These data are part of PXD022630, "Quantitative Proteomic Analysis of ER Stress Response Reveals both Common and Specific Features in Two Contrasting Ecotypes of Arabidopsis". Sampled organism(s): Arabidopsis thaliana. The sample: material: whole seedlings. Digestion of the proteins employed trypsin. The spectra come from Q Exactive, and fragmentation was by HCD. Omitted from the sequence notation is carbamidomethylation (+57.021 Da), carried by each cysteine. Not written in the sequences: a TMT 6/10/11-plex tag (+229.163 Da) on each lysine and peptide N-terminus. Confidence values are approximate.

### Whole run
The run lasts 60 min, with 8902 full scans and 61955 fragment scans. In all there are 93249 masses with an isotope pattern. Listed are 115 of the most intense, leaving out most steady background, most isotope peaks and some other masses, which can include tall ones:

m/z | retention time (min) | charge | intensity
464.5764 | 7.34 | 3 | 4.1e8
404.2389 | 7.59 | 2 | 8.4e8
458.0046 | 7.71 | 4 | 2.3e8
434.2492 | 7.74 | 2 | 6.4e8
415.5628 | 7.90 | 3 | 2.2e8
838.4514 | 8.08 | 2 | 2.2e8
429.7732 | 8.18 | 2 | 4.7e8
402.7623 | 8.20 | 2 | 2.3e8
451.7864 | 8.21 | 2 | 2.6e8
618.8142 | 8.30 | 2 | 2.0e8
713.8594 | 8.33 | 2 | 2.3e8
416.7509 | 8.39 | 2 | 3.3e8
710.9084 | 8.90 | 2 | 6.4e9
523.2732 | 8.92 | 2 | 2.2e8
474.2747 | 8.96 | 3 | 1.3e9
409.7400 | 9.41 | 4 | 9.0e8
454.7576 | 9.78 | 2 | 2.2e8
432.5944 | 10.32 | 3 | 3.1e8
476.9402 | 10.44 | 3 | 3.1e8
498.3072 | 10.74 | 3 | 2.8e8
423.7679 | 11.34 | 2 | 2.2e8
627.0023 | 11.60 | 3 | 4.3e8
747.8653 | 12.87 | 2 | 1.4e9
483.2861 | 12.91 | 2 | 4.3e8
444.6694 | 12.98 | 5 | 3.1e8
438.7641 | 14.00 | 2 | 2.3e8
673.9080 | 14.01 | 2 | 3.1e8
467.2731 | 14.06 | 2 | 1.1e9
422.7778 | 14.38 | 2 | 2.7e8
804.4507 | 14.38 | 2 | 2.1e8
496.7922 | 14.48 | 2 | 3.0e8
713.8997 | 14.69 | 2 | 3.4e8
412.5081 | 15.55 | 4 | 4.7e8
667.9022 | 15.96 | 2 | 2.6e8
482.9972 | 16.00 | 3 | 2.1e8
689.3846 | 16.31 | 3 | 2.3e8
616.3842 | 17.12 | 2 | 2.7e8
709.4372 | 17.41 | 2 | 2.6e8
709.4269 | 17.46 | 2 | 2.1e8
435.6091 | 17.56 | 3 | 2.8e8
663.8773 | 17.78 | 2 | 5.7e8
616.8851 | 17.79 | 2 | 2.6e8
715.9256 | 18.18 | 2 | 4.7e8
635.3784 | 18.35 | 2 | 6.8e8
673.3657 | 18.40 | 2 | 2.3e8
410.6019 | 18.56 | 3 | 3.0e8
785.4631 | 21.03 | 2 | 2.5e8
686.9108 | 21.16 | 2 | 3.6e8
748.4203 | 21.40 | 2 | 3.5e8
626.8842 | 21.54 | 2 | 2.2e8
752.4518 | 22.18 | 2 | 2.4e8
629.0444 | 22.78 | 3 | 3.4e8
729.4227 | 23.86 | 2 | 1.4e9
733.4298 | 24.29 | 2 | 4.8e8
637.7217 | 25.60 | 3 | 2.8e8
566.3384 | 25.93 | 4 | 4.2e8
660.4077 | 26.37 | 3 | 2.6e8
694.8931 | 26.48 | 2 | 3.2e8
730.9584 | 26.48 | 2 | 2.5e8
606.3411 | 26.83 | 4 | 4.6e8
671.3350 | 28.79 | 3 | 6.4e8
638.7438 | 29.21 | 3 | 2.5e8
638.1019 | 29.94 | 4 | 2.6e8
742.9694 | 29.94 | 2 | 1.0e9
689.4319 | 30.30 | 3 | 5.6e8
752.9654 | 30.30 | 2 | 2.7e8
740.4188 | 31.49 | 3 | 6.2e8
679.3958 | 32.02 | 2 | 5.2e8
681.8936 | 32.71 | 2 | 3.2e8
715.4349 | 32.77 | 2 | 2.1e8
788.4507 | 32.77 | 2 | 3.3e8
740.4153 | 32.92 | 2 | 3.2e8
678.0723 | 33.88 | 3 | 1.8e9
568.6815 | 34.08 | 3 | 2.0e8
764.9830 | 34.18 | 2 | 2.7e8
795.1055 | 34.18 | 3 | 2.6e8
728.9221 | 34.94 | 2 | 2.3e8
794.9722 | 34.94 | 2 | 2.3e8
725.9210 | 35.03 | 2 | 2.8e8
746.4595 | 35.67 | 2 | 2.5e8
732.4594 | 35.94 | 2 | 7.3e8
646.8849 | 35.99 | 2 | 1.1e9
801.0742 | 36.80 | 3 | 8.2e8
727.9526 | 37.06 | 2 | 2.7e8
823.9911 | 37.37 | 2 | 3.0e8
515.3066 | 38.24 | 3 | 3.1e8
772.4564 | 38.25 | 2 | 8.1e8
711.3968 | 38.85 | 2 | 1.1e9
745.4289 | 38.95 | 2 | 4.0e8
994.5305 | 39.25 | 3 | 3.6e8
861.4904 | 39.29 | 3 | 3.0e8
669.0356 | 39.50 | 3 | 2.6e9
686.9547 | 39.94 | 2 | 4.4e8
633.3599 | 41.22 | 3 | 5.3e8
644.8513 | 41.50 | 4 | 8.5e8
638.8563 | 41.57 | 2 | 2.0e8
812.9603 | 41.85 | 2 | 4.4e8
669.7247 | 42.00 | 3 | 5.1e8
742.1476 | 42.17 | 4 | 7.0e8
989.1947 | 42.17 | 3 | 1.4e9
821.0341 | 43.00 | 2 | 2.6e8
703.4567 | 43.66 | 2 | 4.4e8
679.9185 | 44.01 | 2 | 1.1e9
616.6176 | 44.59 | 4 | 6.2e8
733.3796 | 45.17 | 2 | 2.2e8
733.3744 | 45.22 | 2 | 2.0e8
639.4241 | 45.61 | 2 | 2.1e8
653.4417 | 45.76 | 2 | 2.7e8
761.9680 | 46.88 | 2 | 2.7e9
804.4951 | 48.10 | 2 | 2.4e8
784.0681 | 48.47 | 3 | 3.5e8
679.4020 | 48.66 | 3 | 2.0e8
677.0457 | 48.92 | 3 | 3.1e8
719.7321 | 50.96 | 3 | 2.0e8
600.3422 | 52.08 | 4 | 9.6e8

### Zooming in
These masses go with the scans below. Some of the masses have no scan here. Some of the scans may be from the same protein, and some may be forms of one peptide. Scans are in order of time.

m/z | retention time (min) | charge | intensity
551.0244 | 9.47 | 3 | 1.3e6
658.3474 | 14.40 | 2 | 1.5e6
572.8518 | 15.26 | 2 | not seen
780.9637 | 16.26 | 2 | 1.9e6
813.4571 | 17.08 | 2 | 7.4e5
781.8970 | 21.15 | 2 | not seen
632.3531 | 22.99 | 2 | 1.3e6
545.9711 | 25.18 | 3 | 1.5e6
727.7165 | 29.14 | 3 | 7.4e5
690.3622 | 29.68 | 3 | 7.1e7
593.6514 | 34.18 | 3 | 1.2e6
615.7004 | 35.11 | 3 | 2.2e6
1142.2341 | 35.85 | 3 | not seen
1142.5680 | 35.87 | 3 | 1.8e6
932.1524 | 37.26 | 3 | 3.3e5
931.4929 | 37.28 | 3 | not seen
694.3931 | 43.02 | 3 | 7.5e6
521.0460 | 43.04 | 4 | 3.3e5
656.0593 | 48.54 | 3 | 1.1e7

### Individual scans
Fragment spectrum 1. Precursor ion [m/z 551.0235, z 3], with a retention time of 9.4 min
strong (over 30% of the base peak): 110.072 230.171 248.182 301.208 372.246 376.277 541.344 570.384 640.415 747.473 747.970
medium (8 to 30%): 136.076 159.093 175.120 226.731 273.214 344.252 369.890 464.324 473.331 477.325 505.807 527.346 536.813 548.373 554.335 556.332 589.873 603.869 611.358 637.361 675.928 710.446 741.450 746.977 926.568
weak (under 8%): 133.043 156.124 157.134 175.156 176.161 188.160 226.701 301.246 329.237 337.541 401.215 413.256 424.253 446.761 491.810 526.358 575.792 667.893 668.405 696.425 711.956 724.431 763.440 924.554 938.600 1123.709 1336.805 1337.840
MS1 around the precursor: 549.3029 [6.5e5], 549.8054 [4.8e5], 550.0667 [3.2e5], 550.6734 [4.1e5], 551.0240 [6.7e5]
Matched peaks: 376.277 (y1 +K), 473.331 (y2 +P), 570.384 (y3 +P), 464.324 (y4++ +K), 548.373 (y6++ +PA), 640.415 (y8++ +PS), 675.928 (y9++ +A), 301.208 (b1 +A), 372.246 (b2 +A), 556.332 (b4 +PS), 541.344 (b7++ +PAK), 589.873 (b8++ +P), 273.214 (a1), 344.252 (a2), 526.358 (internal PAK), 710.446 (internal PSPAK), 230.171 (cleaved tag)
Plausible peptides:
* AAPSPAKPPK: high, 90%
From: Probable glycosyltransferase STELLO1 (STL1, O22943)

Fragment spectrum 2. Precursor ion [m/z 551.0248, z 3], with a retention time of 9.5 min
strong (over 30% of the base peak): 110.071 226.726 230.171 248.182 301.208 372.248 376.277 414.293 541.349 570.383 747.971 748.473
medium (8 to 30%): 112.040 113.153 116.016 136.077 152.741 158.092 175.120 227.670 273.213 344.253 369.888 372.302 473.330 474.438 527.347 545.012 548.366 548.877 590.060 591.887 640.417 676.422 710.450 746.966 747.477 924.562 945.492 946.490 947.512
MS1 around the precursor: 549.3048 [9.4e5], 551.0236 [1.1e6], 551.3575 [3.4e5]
Same precursor as scan 1 and at about the same time. Shared peaks include that scan's b1, b2, b7++, y1, y2, y3, y6++ and y8++.
Matched peaks: 376.277 (y1 +K), 473.330 (y2 +P), 570.383 (y3 +P), 548.366 (y6++ +PAK), 591.887 (y7++ +S), 640.417 (y8++ +P), 301.208 (b1 +A), 372.248 (b2 +A), 541.349 (b7++), 273.213 (a1), 344.253 (a2), 710.450 (internal PSPAK), 230.171 (cleaved tag), 548.877 (y6++ isotope)
Plausible peptides:
* AAPSPAKPPK: very high, 99%
From: Probable glycosyltransferase STELLO1 (STL1, O22943)

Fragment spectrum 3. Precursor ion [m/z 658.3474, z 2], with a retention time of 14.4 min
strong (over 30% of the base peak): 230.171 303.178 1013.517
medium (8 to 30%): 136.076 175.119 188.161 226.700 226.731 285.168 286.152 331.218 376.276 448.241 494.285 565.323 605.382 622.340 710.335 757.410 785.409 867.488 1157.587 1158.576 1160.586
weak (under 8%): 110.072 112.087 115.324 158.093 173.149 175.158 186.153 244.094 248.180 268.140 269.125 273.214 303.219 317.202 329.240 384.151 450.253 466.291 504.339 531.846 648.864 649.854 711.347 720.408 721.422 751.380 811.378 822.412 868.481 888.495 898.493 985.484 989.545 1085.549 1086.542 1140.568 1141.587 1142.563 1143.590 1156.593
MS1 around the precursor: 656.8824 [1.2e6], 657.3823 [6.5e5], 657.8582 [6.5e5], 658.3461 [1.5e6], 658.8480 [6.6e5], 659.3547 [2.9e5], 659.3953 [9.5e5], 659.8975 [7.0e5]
Matched peaks: 175.119 (y1 +R), 303.178 (y2 +Q), 751.380 (y6), 822.412 (y7 +A), 985.484 (y8 +Y), 331.218 (b1 +T), 494.285 (b2 +Y), 565.323 (b3 +A), 622.340 (b4 +G), 785.409 (b5 +Y), 898.493 (b6 +L), 1013.517 (b7 +D), 1141.587 (b8 +Q), 158.093 (y1-NH3), 285.168 (y2-H2O), 286.152 (y2-NH3), 303.219 (a1), 466.291 (a2), 757.410 (a5), 244.094 (internal DQ), 112.087 (R-NH3 immonium), 136.076 (Y immonium), 230.171 (cleaved tag)
Plausible peptides:
* TYAGYLDQR: high, 90%
From: Putative clathrin assembly protein At2g25430 (At2g25430, Q8LF20)

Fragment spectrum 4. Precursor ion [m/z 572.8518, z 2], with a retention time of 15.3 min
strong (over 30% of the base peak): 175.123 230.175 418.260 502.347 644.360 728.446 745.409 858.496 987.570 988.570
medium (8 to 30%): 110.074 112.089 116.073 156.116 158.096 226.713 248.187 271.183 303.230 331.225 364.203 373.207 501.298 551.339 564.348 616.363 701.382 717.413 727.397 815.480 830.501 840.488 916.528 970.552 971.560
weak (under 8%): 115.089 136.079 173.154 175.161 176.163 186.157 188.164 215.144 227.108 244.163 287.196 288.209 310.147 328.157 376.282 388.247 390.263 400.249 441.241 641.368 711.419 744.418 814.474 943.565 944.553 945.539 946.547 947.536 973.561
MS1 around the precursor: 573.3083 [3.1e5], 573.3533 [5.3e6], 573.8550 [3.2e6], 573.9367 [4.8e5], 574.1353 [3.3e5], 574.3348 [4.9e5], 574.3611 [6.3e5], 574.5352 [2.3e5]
Matched peaks: no ion series assigned
Plausible peptides: none found

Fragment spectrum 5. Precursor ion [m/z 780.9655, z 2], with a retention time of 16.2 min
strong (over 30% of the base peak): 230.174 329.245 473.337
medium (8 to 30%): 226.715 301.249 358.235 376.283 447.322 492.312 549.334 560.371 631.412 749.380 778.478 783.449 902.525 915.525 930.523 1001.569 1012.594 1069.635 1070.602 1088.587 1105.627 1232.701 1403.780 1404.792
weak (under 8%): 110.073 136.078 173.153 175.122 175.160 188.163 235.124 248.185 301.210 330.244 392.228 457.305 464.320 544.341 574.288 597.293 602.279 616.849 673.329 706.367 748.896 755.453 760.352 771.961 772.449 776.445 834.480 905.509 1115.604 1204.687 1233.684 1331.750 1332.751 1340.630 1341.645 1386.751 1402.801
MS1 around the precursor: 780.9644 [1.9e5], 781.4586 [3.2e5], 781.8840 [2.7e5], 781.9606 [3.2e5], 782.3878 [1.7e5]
Matched peaks: 376.283 (y1 +K), 473.337 (y2 +P), 560.371 (y3 +S), 631.412 (y4 +A), 778.478 (y5 +F), 1012.594 (y7 +PH), 1069.635 (y8 +G), 1232.701 (y9 +Y), 616.849 (y9++), 329.245 (b1 +V), 492.312 (b2 +Y), 549.334 (b3 +G), 783.449 (b5 +PH), 392.228 (b5++), 930.523 (b6 +F), 1001.569 (b7 +A), 1088.587 (b8 +S), 301.249 (a1), 464.320 (a2), 755.453 (a5), 902.525 (a6), 771.961 (prec-H2O++), 772.449 (prec-NH3++), 235.124 (internal PH), 110.073 (H immonium), 136.078 (Y immonium), 230.174 (cleaved tag), 330.244 (b1 isotope), 1233.684 (y9 isotope)
Plausible peptides:
* VYGPHFASPK: very high, 99%
From: Glutathione S-transferase F9 (GSTF9, O80852)

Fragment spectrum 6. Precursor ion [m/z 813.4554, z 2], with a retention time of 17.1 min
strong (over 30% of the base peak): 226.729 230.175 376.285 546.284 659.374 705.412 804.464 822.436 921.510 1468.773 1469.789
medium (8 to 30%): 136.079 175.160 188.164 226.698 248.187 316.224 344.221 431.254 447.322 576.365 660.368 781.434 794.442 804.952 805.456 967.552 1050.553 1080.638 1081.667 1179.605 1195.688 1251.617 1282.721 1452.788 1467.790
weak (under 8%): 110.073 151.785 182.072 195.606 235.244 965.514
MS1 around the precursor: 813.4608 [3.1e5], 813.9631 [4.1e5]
Matched peaks: 376.285 (y1 +K), 447.322 (y2 +A), 576.365 (y3 +E), 705.412 (y4 +E), 967.552 (y6 +YV), 1080.638 (y7 +L), 344.221 (b1 +N), 431.254 (b2 +S), 546.284 (b3 +D), 659.374 (b4 +L), 822.436 (b5 +Y), 921.510 (b6 +V), 1050.553 (b7 +E), 1179.605 (b8 +E), 316.224 (a1), 794.442 (a5), 804.952 (prec-NH3++), 136.079 (Y immonium), 230.175 (cleaved tag), 660.368 (b4 isotope), 805.456 (prec-NH3++ isotope)
Plausible peptides:
* NSDLYVEEAK: very high, 99%
From: Probable glycosyltransferase STELLO1 (STL1, O22943)

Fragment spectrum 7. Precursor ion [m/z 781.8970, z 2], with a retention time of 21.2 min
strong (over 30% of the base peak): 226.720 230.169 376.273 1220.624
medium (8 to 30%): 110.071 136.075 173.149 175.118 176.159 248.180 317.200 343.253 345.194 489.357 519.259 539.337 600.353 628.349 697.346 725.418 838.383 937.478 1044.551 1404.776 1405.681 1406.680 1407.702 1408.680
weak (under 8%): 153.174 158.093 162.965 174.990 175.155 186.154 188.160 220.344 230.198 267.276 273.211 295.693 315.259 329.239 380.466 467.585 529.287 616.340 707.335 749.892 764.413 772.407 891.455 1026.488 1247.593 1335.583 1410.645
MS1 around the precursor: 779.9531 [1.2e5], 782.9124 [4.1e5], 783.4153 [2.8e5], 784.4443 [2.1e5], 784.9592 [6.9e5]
Matched peaks: no ion series assigned
Plausible peptides: none found

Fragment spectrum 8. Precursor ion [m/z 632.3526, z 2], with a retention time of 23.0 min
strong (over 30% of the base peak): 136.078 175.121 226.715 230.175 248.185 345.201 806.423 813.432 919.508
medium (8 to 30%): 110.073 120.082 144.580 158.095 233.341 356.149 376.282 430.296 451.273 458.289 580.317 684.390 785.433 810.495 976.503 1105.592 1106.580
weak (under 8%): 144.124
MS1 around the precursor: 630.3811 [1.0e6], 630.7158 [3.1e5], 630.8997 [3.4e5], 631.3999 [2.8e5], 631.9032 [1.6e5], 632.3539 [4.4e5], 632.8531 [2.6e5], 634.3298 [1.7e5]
Matched peaks: 175.121 (y1 +R), 451.273 (y3 +YL), 580.317 (y4 +E), 806.423 (y6 +PE), 919.508 (y7 +L), 345.201 (b1 +D), 458.289 (b2 +L), 684.390 (b4 +PE), 813.432 (b5 +E), 976.503 (b6 +Y), 158.095 (y1-NH3), 430.296 (a2), 785.433 (a5), 356.149 (internal PEE), 136.078 (Y immonium), 230.175 (cleaved tag)
Plausible peptides:
* DLPEEYLR: very high, 99%
From: Brefeldin A-inhibited guanine nucleotide-exchange protein 3 (BIG3, Q9LPC5)

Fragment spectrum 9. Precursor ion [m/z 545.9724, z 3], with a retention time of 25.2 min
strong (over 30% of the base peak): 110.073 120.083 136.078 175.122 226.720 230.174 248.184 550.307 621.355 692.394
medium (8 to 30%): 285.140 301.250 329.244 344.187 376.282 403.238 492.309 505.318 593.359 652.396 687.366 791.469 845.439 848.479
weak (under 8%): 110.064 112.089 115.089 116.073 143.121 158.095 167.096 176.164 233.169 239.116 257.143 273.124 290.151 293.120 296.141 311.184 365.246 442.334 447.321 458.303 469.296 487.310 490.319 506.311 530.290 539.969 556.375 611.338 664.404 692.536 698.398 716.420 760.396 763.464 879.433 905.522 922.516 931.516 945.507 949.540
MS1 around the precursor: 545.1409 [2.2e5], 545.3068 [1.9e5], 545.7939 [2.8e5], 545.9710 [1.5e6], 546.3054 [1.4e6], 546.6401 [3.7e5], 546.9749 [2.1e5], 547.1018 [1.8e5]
Matched peaks: 175.122 (y1 +R), 290.151 (y2 +D), 403.238 (y3 +L), 550.307 (y4 +F), 687.366 (y5 +H), 344.187 (y5++), 845.439 (y7 +GT), 329.244 (b1 +V), 492.309 (b2 +Y), 621.355 (b3 +E), 692.394 (b4 +A), 791.469 (b5 +V), 848.479 (b6 +G), 949.540 (b7 +T), 158.095 (y1-NH3), 273.124 (y2-NH3), 931.516 (b7-H2O), 301.250 (a1), 593.359 (a3), 664.404 (a4), 763.464 (a5), 539.969 (prec-H2O+++), 239.116 (internal TH), 257.143 (internal HF-CO), 285.140 (internal HF), 293.120 (internal YE), 296.141 (internal GTH), 110.073 (H immonium), 112.089 (R-NH3 immonium), 120.083 (F immonium), 136.078 (Y immonium), 230.174 (cleaved tag)
Plausible peptides:
* VYEAVGTHFLDR: very high, 99%
From: Neurochondrin family protein (At4g32050, A0A654FUU3)

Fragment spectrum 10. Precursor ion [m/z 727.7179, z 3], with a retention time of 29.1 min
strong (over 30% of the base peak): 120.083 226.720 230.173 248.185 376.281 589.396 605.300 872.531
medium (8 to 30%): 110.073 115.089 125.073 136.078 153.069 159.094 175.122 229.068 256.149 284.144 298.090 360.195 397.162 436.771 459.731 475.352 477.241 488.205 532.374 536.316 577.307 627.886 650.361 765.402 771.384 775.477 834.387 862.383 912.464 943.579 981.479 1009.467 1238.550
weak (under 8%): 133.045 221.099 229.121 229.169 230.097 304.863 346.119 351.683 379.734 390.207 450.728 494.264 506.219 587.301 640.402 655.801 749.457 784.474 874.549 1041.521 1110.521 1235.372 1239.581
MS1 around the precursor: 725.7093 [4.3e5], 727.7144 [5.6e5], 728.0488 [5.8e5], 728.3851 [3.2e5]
Matched peaks: 376.281 (y1 +K), 475.352 (y2 +V), 532.374 (y3 +G), 589.396 (y4 +G), 775.477 (y5 +W), 872.531 (y6 +P), 436.771 (y6++), 943.579 (y7 +A), 536.316 (y8++ +Q), 390.207 (b1 +C), 477.241 (b2 +S), 605.300 (b3 +Q), 862.383 (b5 +PC), 1009.467 (b6 +F), 379.734 (y5-NH3++), 577.307 (a3), 834.387 (a5), 256.149 (internal PW-CO), 284.144 (internal PW), 506.219 (internal PCFT), 120.083 (F immonium), 133.045 (C(cam) immonium), 159.094 (W immonium), 230.173 (cleaved tag)
Plausible peptides:
* CSQPCFTQAPWGGVK: very high, 99%
From: Aminoaldehyde dehydrogenase ALDH10A8, chloroplastic (ALDH10A8, Q9S795)

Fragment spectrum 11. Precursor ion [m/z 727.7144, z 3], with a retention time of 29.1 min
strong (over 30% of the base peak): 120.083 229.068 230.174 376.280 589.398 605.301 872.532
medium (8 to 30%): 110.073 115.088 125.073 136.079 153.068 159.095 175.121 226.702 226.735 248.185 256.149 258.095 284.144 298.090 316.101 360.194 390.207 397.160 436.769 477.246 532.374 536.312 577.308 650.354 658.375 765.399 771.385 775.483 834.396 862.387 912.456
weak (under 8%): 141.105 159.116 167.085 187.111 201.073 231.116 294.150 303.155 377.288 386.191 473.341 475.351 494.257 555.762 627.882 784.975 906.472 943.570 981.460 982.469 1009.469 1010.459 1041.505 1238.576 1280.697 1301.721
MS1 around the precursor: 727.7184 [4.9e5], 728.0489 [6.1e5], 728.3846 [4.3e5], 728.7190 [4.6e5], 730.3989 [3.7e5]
Same precursor as scan 10 and at about the same time. Recurring here: that scan's y2, y3, y4, y5, y6, y6++, y7 and y8++.
Matched peaks: 376.280 (y1 +K), 475.351 (y2 +V), 532.374 (y3 +G), 589.398 (y4 +G), 775.483 (y5 +W), 872.532 (y6 +P), 436.769 (y6++), 943.570 (y7 +A), 536.312 (y8++ +Q), 390.207 (b1 +C), 477.246 (b2 +S), 605.301 (b3 +Q), 862.387 (b5 +PC), 1009.469 (b6 +F), 1238.576 (b8 +TQ), 577.308 (a3), 834.396 (a5), 981.460 (a6), 256.149 (internal PW-CO), 258.095 (internal PC), 284.144 (internal PW), 120.083 (F immonium), 159.095 (W immonium), 230.174 (cleaved tag), 377.288 (y1 isotope), 982.469 (a6 isotope), 1010.459 (b6 isotope)
Plausible peptides:
* CSQPCFTQAPWGGVK: very high, 99%
From: Aminoaldehyde dehydrogenase ALDH10A8, chloroplastic (ALDH10A8, Q9S795)

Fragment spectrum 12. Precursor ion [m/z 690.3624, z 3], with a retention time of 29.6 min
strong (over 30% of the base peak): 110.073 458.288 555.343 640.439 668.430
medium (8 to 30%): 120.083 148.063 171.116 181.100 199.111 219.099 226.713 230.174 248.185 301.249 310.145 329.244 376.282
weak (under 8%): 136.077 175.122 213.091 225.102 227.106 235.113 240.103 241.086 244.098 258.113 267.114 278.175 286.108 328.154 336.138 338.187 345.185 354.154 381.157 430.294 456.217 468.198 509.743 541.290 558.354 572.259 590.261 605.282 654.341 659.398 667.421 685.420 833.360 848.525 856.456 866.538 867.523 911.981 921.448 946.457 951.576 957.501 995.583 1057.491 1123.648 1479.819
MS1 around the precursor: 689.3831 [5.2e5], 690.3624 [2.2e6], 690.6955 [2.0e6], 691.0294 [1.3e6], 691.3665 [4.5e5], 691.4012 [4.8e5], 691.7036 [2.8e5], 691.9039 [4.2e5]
Matched peaks: 148.063 (y1 +E), 219.099 (y2 +A), 590.261 (y5 +HSF), 833.360 (y7 +NE), 946.457 (y8 +L), 329.244 (b1 +V), 458.288 (b2 +E), 555.343 (b3 +P), 668.430 (b4 +L), 866.538 (b6 +PT), 995.583 (b7 +E), 1123.648 (b8 +Q), 1479.819 (b11 +LNE), 572.259 (y5-H2O), 1057.491 (y9-NH3), 848.525 (b6-H2O), 301.249 (a1), 430.294 (a2), 640.439 (a4), 171.116 (internal PT-CO), 181.100 (internal PT-H2O), 199.111 (internal PT), 225.102 (internal HS), 227.106 (internal EP), 235.113 (internal SF), 240.103 (internal EQ-H2O), 244.098 (internal NE), 258.113 (internal EQ), 267.114 (internal EH), 310.145 (internal PTE-H2O), 328.154 (internal PTE), 381.157 (internal NEH), 456.217 (internal PTEQ), 468.198 (internal NEHS), 110.073 (H immonium), 120.083 (F immonium), 230.174 (cleaved tag)
Plausible peptides:
* VEPLPTEQLNEHSFAE: very high, 99%
From: Similarity to ribosomal protein 30S subunit (Q9FLV3)

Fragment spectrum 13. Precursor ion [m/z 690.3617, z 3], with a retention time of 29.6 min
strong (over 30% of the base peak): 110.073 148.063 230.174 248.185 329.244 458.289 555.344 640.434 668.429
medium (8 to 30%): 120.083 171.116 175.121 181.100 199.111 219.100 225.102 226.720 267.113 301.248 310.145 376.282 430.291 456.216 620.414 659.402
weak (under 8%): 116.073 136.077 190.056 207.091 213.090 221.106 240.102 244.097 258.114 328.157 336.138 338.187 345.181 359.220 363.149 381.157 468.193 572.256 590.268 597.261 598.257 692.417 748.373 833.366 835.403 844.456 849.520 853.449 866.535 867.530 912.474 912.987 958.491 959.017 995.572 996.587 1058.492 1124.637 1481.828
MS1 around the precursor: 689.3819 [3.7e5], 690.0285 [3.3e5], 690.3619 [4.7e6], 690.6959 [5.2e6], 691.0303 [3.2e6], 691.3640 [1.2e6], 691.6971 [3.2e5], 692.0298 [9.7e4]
The same precursor as scan 12 and at about the same time. Shared peaks include scan 12's b3, b4, b6, b7, y1, y2, y5 and y7.
Matched peaks: 148.063 (y1 +E), 219.100 (y2 +A), 590.268 (y5 +HSF), 833.366 (y7 +NE), 329.244 (b1 +V), 458.289 (b2 +E), 555.344 (b3 +P), 668.429 (b4 +L), 866.535 (b6 +PT), 995.572 (b7 +E), 572.256 (y5-H2O), 301.248 (a1), 430.291 (a2), 640.434 (a4), 171.116 (internal PT-CO), 181.100 (internal PT-H2O), 199.111 (internal PT), 207.091 (internal HS-H2O), 225.102 (internal HS), 240.102 (internal EQ-H2O), 244.097 (internal NE), 258.114 (internal EQ), 267.113 (internal EH), 310.145 (internal PTE-H2O), 328.157 (internal PTE), 363.149 (internal NEH-H2O), 381.157 (internal NEH), 456.216 (internal PTEQ), 468.193 (internal NEHS), 110.073 (H immonium), 120.083 (F immonium), 230.174 (cleaved tag)
Plausible peptides:
* VEPLPTEQLNEHSFAE: very high, 99%
From: Similarity to ribosomal protein 30S subunit (Q9FLV3)

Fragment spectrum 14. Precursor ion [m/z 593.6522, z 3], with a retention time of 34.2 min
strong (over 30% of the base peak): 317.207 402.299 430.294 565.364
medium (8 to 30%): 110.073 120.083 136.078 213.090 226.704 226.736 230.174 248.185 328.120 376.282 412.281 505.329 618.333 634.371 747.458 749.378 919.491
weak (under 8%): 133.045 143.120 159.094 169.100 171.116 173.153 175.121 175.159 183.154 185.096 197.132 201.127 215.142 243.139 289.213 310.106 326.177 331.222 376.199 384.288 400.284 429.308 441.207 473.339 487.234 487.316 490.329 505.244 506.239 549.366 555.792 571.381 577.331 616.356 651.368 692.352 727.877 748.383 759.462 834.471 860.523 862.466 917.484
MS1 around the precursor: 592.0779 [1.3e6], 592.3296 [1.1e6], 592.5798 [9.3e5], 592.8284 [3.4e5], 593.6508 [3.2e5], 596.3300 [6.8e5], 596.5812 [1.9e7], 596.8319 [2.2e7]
Matched peaks: 175.121 (y1 +R), 376.199 (y3 +NS), 505.244 (y4 +E), 618.333 (y5 +L), 917.484 (y8 +GLE), 577.331 (b3 +EAF), 692.352 (b4 +D), 749.378 (b5 +G), 862.466 (b6 +L), 919.491 (b7 +G), 487.234 (y4-H2O), 331.222 (a1), 834.471 (a6), 120.083 (F immonium), 230.174 (cleaved tag), 506.239 (y4 isotope)
Plausible peptides:
* EAFDGLGLELENSR: very high, 99%
From: hypothetical protein (AT9943_LOCUS391, A0A7G2DRC6)

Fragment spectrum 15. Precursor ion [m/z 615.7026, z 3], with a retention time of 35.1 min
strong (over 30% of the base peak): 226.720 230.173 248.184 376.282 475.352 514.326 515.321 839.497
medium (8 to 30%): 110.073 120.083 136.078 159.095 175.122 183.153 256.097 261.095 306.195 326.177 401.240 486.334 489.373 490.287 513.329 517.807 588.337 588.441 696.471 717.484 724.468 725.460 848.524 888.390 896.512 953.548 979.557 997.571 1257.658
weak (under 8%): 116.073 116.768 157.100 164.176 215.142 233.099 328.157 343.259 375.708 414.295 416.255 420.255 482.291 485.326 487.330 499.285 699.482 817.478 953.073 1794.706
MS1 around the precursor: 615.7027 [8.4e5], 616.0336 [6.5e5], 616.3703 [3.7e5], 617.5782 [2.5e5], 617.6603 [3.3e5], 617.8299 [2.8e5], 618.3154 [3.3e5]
Matched peaks: 376.282 (y1 +K), 475.352 (y2 +V), 588.441 (y3 +I), 717.484 (y4 +E), 848.524 (y5 +M), 482.291 (y11+++), 401.240 (b2 +GN), 514.326 (b3 +L), 724.468 (b5 +PI), 839.497 (b6 +D), 896.512 (b7 +G), 997.571 (b8 +T), 1257.658 (b10 +ME), 699.482 (y4-H2O), 416.255 (y5-NH3++), 979.557 (b8-H2O), 486.334 (a3), 696.471 (a5), 233.099 (internal TM), 261.095 (internal ME), 326.177 (internal PID), 230.173 (cleaved tag), 487.330 (a3 isotope), 515.321 (b3 isotope), 725.460 (b5 isotope)
Plausible peptides:
* GNLPIDGTMEIVK: very high, 99%
From: Protein disulfide-isomerase like 2-2 (PDIL2-2, Q9MAU6)

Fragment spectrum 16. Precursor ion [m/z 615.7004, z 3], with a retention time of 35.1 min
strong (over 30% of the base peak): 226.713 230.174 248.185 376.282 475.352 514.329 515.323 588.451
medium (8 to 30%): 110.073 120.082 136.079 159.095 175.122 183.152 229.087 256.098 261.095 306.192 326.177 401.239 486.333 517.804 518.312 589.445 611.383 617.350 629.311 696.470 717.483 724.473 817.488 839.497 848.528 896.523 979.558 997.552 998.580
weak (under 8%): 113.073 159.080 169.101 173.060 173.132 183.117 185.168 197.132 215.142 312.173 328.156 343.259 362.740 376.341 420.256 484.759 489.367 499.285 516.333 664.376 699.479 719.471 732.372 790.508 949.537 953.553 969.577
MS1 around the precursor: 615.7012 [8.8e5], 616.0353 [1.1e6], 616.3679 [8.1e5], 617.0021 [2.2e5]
Same precursor as scan 15 and at about the same time. Recurring here: scan 15's b5, b6, b7, b8, y1, y2, y4 and y5.
Matched peaks: 376.282 (y1 +K), 475.352 (y2 +V), 717.483 (y4 +EI), 848.528 (y5 +M), 401.239 (b2 +GN), 514.329 (b3 +L), 611.383 (b4 +P), 724.473 (b5 +I), 839.497 (b6 +D), 896.523 (b7 +G), 997.552 (b8 +T), 699.479 (y4-H2O), 979.558 (b8-H2O), 486.333 (a3), 696.470 (a5), 969.577 (a8), 159.080 (internal GT), 173.060 (internal DG), 261.095 (internal ME), 326.177 (internal PID), 230.174 (cleaved tag)
Plausible peptides:
* GNLPIDGTMEIVK: very high, 99%
From: Protein disulfide-isomerase like 2-2 (PDIL2-2, Q9MAU6)

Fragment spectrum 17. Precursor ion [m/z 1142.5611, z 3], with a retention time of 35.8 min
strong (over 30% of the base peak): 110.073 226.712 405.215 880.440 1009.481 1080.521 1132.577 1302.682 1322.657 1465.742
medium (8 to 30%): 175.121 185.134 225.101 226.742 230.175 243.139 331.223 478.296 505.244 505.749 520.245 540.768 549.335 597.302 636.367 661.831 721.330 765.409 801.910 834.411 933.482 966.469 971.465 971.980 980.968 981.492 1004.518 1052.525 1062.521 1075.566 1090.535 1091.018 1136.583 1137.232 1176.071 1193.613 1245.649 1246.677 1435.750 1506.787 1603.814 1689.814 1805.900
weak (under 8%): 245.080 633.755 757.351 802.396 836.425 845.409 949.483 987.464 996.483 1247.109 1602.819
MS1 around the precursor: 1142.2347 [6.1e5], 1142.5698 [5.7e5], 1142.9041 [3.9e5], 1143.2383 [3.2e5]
Matched peaks: 175.121 (y1 +R), 405.215 (y3 +TE), 520.245 (y4 +D), 721.330 (y6 +SN), 834.411 (y7 +I), 933.482 (y8 +V), 1004.518 (y9 +A), 1075.566 (y10 +A), 1132.577 (y11 +G), 1245.649 (y12 +L), 1302.682 (y13 +G), 1465.742 (y14 +Y), 1602.819 (y15 +H), 801.910 (y15++), 1052.525 (y20++), 331.223 (b1 +T), 478.296 (b2 +F), 549.335 (b3 +A), 636.367 (b4 +S), 765.409 (b5 +E), 880.440 (b6 +D), 1009.481 (b7 +E), 1080.521 (b8 +A), 1193.613 (b9 +I), 1322.657 (b10 +E), 1435.750 (b11 +L), 1506.787 (b12 +A), 980.968 (b16++), 1062.521 (b17++ +Y), 1091.018 (b18++ +G), 1176.071 (b20++ +LG), 1247.109 (b22++ +AA), 836.425 (y16-H2O++), 1603.814 (b13-H2O), 971.980 (b16-H2O++), 981.492 (a7), 185.134 (internal AI), 225.101 (internal SH), 243.139 (internal IE), 245.080 (internal ED), 110.073 (H immonium), 230.175 (cleaved tag)
Plausible peptides:
* TFASEDEAIELAN(deam)DSHYGLGAAVISNDTER: high, 85%
From: Aminoaldehyde dehydrogenase ALDH10A8, chloroplastic (ALDH10A8, Q9S795)

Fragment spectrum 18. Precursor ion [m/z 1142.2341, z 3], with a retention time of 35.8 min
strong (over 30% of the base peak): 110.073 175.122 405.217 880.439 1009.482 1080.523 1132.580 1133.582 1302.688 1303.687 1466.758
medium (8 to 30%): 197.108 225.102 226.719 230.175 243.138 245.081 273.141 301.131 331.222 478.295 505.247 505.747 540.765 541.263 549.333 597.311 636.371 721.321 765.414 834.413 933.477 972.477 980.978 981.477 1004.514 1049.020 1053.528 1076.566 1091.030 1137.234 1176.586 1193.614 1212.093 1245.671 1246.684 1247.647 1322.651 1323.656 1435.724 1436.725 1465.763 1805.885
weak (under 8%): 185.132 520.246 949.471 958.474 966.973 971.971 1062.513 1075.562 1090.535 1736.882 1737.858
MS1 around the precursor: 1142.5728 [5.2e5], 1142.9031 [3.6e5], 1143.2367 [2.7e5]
Relative to scan 17, the neutral mass is about 0.98 Da lighter. Shared peaks include scan 17's y7, y8, y9, y10, y11, y12, y13 and y14. Shifted by that mass, divided by the ion's charge: scan 17's b18++ to 1090.535.
Matched peaks: 175.122 (y1 +R), 405.217 (y3 +TE), 520.246 (y4 +D), 721.321 (y6 +SN), 834.413 (y7 +I), 933.477 (y8 +V), 1004.514 (y9 +A), 1075.562 (y10 +A), 1132.580 (y11 +G), 1245.671 (y12 +L), 1302.688 (y13 +G), 1465.763 (y14 +Y), 331.222 (b1 +T), 478.295 (b2 +F), 549.333 (b3 +A), 636.371 (b4 +S), 765.414 (b5 +E), 880.439 (b6 +D), 1009.482 (b7 +E), 1080.523 (b8 +A), 1193.614 (b9 +I), 1322.651 (b10 +E), 1435.724 (b11 +L), 1090.535 (b18++), 1062.513 (b8-H2O), 1805.885 (b15-NH3), 971.971 (b16-NH3++), 981.477 (a7), 185.132 (internal AI), 197.108 (internal SH-CO), 225.102 (internal SH), 243.138 (internal IE), 245.081 (internal ED), 273.141 (internal HY-CO), 301.131 (internal HY), 110.073 (H immonium), 230.175 (cleaved tag), 1091.030 (b18++ isotope), 1133.582 (y11 isotope), 1246.684 (y12 isotope), 1303.687 (y13 isotope), 1323.656 (b10 isotope), 1436.725 (b11 isotope), 1466.758 (y14 isotope)
Plausible peptides:
* TFASEDEAIELANDSHYGLGAAVISNDTER: very high, 99%
From: Aminoaldehyde dehydrogenase ALDH10A8, chloroplastic (ALDH10A8, Q9S795)

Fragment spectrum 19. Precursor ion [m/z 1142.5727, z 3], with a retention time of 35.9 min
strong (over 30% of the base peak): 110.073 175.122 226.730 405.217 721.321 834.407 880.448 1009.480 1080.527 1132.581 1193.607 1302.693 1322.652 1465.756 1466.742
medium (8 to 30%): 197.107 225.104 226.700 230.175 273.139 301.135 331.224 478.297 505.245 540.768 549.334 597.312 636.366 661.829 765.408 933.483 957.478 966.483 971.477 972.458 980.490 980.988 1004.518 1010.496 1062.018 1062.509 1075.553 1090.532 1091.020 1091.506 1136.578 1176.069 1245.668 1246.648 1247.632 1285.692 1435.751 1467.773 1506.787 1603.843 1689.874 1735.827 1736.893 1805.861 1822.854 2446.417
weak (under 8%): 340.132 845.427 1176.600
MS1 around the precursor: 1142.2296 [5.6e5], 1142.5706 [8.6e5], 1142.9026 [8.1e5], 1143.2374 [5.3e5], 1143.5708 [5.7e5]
Matched peaks: 175.122 (y1 +R), 405.217 (y3 +TE), 721.321 (y6 +SND), 834.407 (y7 +I), 933.483 (y8 +V), 1004.518 (y9 +A), 1075.553 (y10 +A), 1132.581 (y11 +G), 1245.668 (y12 +L), 1302.693 (y13 +G), 1465.756 (y14 +Y), 1689.874 (y16 +SH), 845.427 (y16++), 331.224 (b1 +T), 478.297 (b2 +F), 549.334 (b3 +A), 636.366 (b4 +S), 765.408 (b5 +E), 880.448 (b6 +D), 1009.480 (b7 +E), 1080.527 (b8 +A), 1193.607 (b9 +I), 1322.652 (b10 +E), 1435.751 (b11 +L), 1506.787 (b12 +A), 1735.827 (b14 +ND), 1822.854 (b15 +S), 980.490 (b16++ +H), 1062.018 (b17++ +Y), 1090.532 (b18++ +G), 1285.692 (y13-NH3), 1062.509 (b8-H2O), 1805.861 (b15-NH3), 971.477 (b16-H2O++), 1136.578 (prec-NH3+++), 197.107 (internal SH-CO), 225.104 (internal SH), 273.139 (internal HY-CO), 301.135 (internal HY), 340.132 (internal DSH), 110.073 (H immonium), 230.175 (cleaved tag), 980.988 (b16++ isotope), 1010.496 (b7 isotope), 1091.020 (b18++ isotope), 1091.506 (b18++ 2nd isotope), 1466.742 (y14 isotope)
Plausible peptides:
* TFASEDEAIELANDSHYGLGAAVISNDTER with an M+1 precursor: high, 95%
From: Aminoaldehyde dehydrogenase ALDH10A8, chloroplastic (ALDH10A8, Q9S795)

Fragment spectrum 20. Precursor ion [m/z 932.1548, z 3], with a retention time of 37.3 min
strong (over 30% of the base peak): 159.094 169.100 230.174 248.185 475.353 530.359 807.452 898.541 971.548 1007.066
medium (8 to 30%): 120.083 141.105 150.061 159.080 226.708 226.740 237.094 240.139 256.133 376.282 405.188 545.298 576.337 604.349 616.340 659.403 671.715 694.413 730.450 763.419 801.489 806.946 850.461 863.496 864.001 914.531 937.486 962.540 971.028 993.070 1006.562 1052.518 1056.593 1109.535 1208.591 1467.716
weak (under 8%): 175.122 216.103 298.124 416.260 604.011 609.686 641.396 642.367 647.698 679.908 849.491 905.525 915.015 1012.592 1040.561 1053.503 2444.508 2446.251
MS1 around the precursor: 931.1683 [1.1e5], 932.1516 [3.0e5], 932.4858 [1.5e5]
Matched peaks: 376.282 (y1 +K), 530.359 (y3 +PG), 659.403 (y4 +E), 730.450 (y5 +A), 801.489 (y6 +A), 898.541 (y7 +P), 1012.592 (y8 +N), 416.260 (b1 +W), 545.298 (b2 +E), 616.340 (b3 +A), 763.419 (b4 +F), 850.461 (b5 +S), 937.486 (b6 +S), 1052.518 (b7 +N(deam)), 1109.535 (b8 +G), 1208.591 (b9 +V), 1467.716 (b12 +TSA), 641.396 (y4-H2O), 642.367 (y4-NH3), 240.139 (internal PAA), 120.083 (F immonium), 159.094 (W immonium), 230.174 (cleaved tag)
Plausible peptides:
* WEAFSSN(deam)GVTSAWQNPAAEPGK with an M+1 precursor: low, 60%
* WEAFSSDGVTSAWQNPAAEPGK with an M+1 precursor: very low, 30%
From: Putative clathrin assembly protein At2g25430 (At2g25430, Q8LF20), if the peptide is right

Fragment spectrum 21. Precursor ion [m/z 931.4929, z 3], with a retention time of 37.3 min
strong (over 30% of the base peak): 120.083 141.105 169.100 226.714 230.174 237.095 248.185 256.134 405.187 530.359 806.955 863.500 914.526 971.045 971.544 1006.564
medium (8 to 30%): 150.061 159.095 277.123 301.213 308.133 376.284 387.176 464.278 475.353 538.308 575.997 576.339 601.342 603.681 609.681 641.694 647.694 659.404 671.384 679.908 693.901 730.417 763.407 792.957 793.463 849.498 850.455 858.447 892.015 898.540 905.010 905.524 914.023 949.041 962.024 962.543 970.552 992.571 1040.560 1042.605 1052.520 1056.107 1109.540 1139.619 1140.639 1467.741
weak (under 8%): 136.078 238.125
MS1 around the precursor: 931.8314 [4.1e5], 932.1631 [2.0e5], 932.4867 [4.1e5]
Matched peaks: 376.284 (y1 +K), 530.359 (y3 +PG), 659.404 (y4 +E), 898.540 (y7 +PAA), 1140.639 (y9 +QN), 763.407 (b4), 850.455 (b5 +S), 1467.741 (y12-NH3), 120.083 (F immonium), 159.095 (W immonium), 230.174 (cleaved tag)
Plausible peptides:
* WEAFSSNGVTSAWQNPAAEPGK: high, 90%
From: Putative clathrin assembly protein At2g25430 (At2g25430, Q8LF20)

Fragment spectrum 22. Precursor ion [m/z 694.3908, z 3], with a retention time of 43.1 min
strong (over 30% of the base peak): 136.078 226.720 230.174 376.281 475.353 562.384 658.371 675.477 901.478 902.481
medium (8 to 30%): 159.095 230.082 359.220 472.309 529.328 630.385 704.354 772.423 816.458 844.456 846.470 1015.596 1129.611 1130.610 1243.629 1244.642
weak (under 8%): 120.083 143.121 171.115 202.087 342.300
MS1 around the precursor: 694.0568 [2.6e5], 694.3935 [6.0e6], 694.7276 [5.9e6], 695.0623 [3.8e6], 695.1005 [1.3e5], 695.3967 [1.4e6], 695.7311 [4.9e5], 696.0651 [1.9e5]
Matched peaks: 376.281 (y1 +K), 475.353 (y2 +V), 562.384 (y3 +S), 675.477 (y4 +L), 359.220 (b1 +E), 472.309 (b2 +L), 529.328 (b3 +G), 658.371 (b4 +E), 844.456 (b5 +W), 901.478 (b6 +G), 1129.611 (b8 +LD), 1243.629 (b9 +N), 630.385 (a4), 816.458 (a5), 143.121 (internal LG-CO), 171.115 (internal LG), 202.087 (internal DN-CO), 230.082 (internal DN), 136.078 (Y immonium), 159.095 (W immonium), 230.174 (cleaved tag), 1130.610 (b8 isotope)
Plausible peptides:
* ELGEWGLDNYLSVK: very high, 99%
From: Aminoaldehyde dehydrogenase ALDH10A8, chloroplastic (ALDH10A8, Q9S795)

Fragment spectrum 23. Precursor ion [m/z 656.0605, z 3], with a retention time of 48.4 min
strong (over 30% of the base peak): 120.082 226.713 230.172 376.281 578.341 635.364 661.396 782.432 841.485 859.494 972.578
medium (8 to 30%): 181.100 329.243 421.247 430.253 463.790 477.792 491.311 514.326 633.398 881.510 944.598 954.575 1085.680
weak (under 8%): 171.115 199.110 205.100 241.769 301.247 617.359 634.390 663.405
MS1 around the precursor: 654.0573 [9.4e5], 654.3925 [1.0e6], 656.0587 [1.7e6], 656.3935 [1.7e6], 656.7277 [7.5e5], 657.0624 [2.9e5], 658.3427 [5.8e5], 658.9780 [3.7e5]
Matched peaks: 376.281 (y1 +K), 491.311 (y2 +D), 578.341 (y3 +S), 635.364 (y4 +G), 782.432 (y5 +F), 881.510 (y6 +V), 329.243 (b1 +V), 514.326 (b3 +QG), 661.396 (b4 +F), 859.494 (b6 +PT), 972.578 (b7 +I), 1085.680 (b8 +L), 617.359 (y4-H2O), 841.485 (b6-H2O), 954.575 (b7-H2O), 301.247 (a1), 633.398 (a4), 944.598 (a7), 171.115 (internal PT-CO), 181.100 (internal PT-H2O), 199.110 (internal PT), 205.100 (internal GF), 120.082 (F immonium), 230.172 (cleaved tag), 634.390 (a4 isotope)
Plausible peptides:
* VQGFPTILVFGSDK: very high, 99%
From: Protein disulfide-isomerase like 2-2 (PDIL2-2, Q9MAU6)

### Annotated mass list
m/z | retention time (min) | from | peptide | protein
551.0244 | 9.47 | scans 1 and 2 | AAPSPAKPPK | STL1
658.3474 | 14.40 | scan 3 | TYAGYLDQR | At2g25430
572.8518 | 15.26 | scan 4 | unassigned | -
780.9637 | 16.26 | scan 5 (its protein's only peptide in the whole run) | VYGPHFASPK | GSTF9 (rests on one peptide)
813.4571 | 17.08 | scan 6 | NSDLYVEEAK | STL1
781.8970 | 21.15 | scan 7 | unassigned | -
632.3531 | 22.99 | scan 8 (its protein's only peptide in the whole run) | DLPEEYLR | BIG3 (rests on one peptide)
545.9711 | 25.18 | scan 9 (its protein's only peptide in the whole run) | VYEAVGTHFLDR | Neurochondrin family protein (A0A654FUU3) (rests on one peptide)
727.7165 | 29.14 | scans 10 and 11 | CSQPCFTQAPWGGVK | ALDH10A8
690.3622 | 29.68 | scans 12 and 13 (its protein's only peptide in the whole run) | VEPLPTEQLNEHSFAE | Similarity to ribosomal protein 30S subunit (Q9FLV3) (rests on one peptide)
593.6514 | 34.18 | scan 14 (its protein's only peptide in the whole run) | EAFDGLGLELENSR | hypothetical protein (A0A7G2DRC6) (rests on one peptide)
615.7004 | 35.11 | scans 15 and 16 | GNLPIDGTMEIVK | PDIL2-2
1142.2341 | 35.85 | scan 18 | TFASEDEAIELANDSHYGLGAAVISNDTER | ALDH10A8
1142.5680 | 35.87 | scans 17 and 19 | TFASEDEAIELANDSHYGLGAAVISNDTER with an M+1 precursor | ALDH10A8
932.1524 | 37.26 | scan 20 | WEAFSSN(deam)GVTSAWQNPAAEPGK with an M+1 precursor (uncertain) | At2g25430, if the peptide is right
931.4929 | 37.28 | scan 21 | WEAFSSNGVTSAWQNPAAEPGK | At2g25430
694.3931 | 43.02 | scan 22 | ELGEWGLDNYLSVK | ALDH10A8
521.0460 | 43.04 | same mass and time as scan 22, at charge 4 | ELGEWGLDNYLSVK | ALDH10A8
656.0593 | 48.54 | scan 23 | VQGFPTILVFGSDK | PDIL2-2

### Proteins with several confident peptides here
- Scans 1, 2 and 6: 2 peptides of Probable glycosyltransferase STELLO1 (STL1, O22943). These scans cover residues 7-16 and 556-565 of its 771 residues.
- Scans 3 and 21: 2 peptides of Putative clathrin assembly protein At2g25430 (At2g25430, Q8LF20). These scans cover residues 140-148 and 469-490 of its 653 residues. Scan 20 may belong here too.
- Scans 10, 11, 17, 18, 19 and 22: 3 peptides of Aminoaldehyde dehydrogenase ALDH10A8, chloroplastic (ALDH10A8, Q9S795). These scans cover residues 403-432, 449-463 and 470-483 of its 501 residues.
- Scans 15, 16 and 23: 2 peptides of Protein disulfide-isomerase like 2-2 (PDIL2-2, Q9MAU6). These scans cover residues 237-250 and 398-410 of its 447 residues.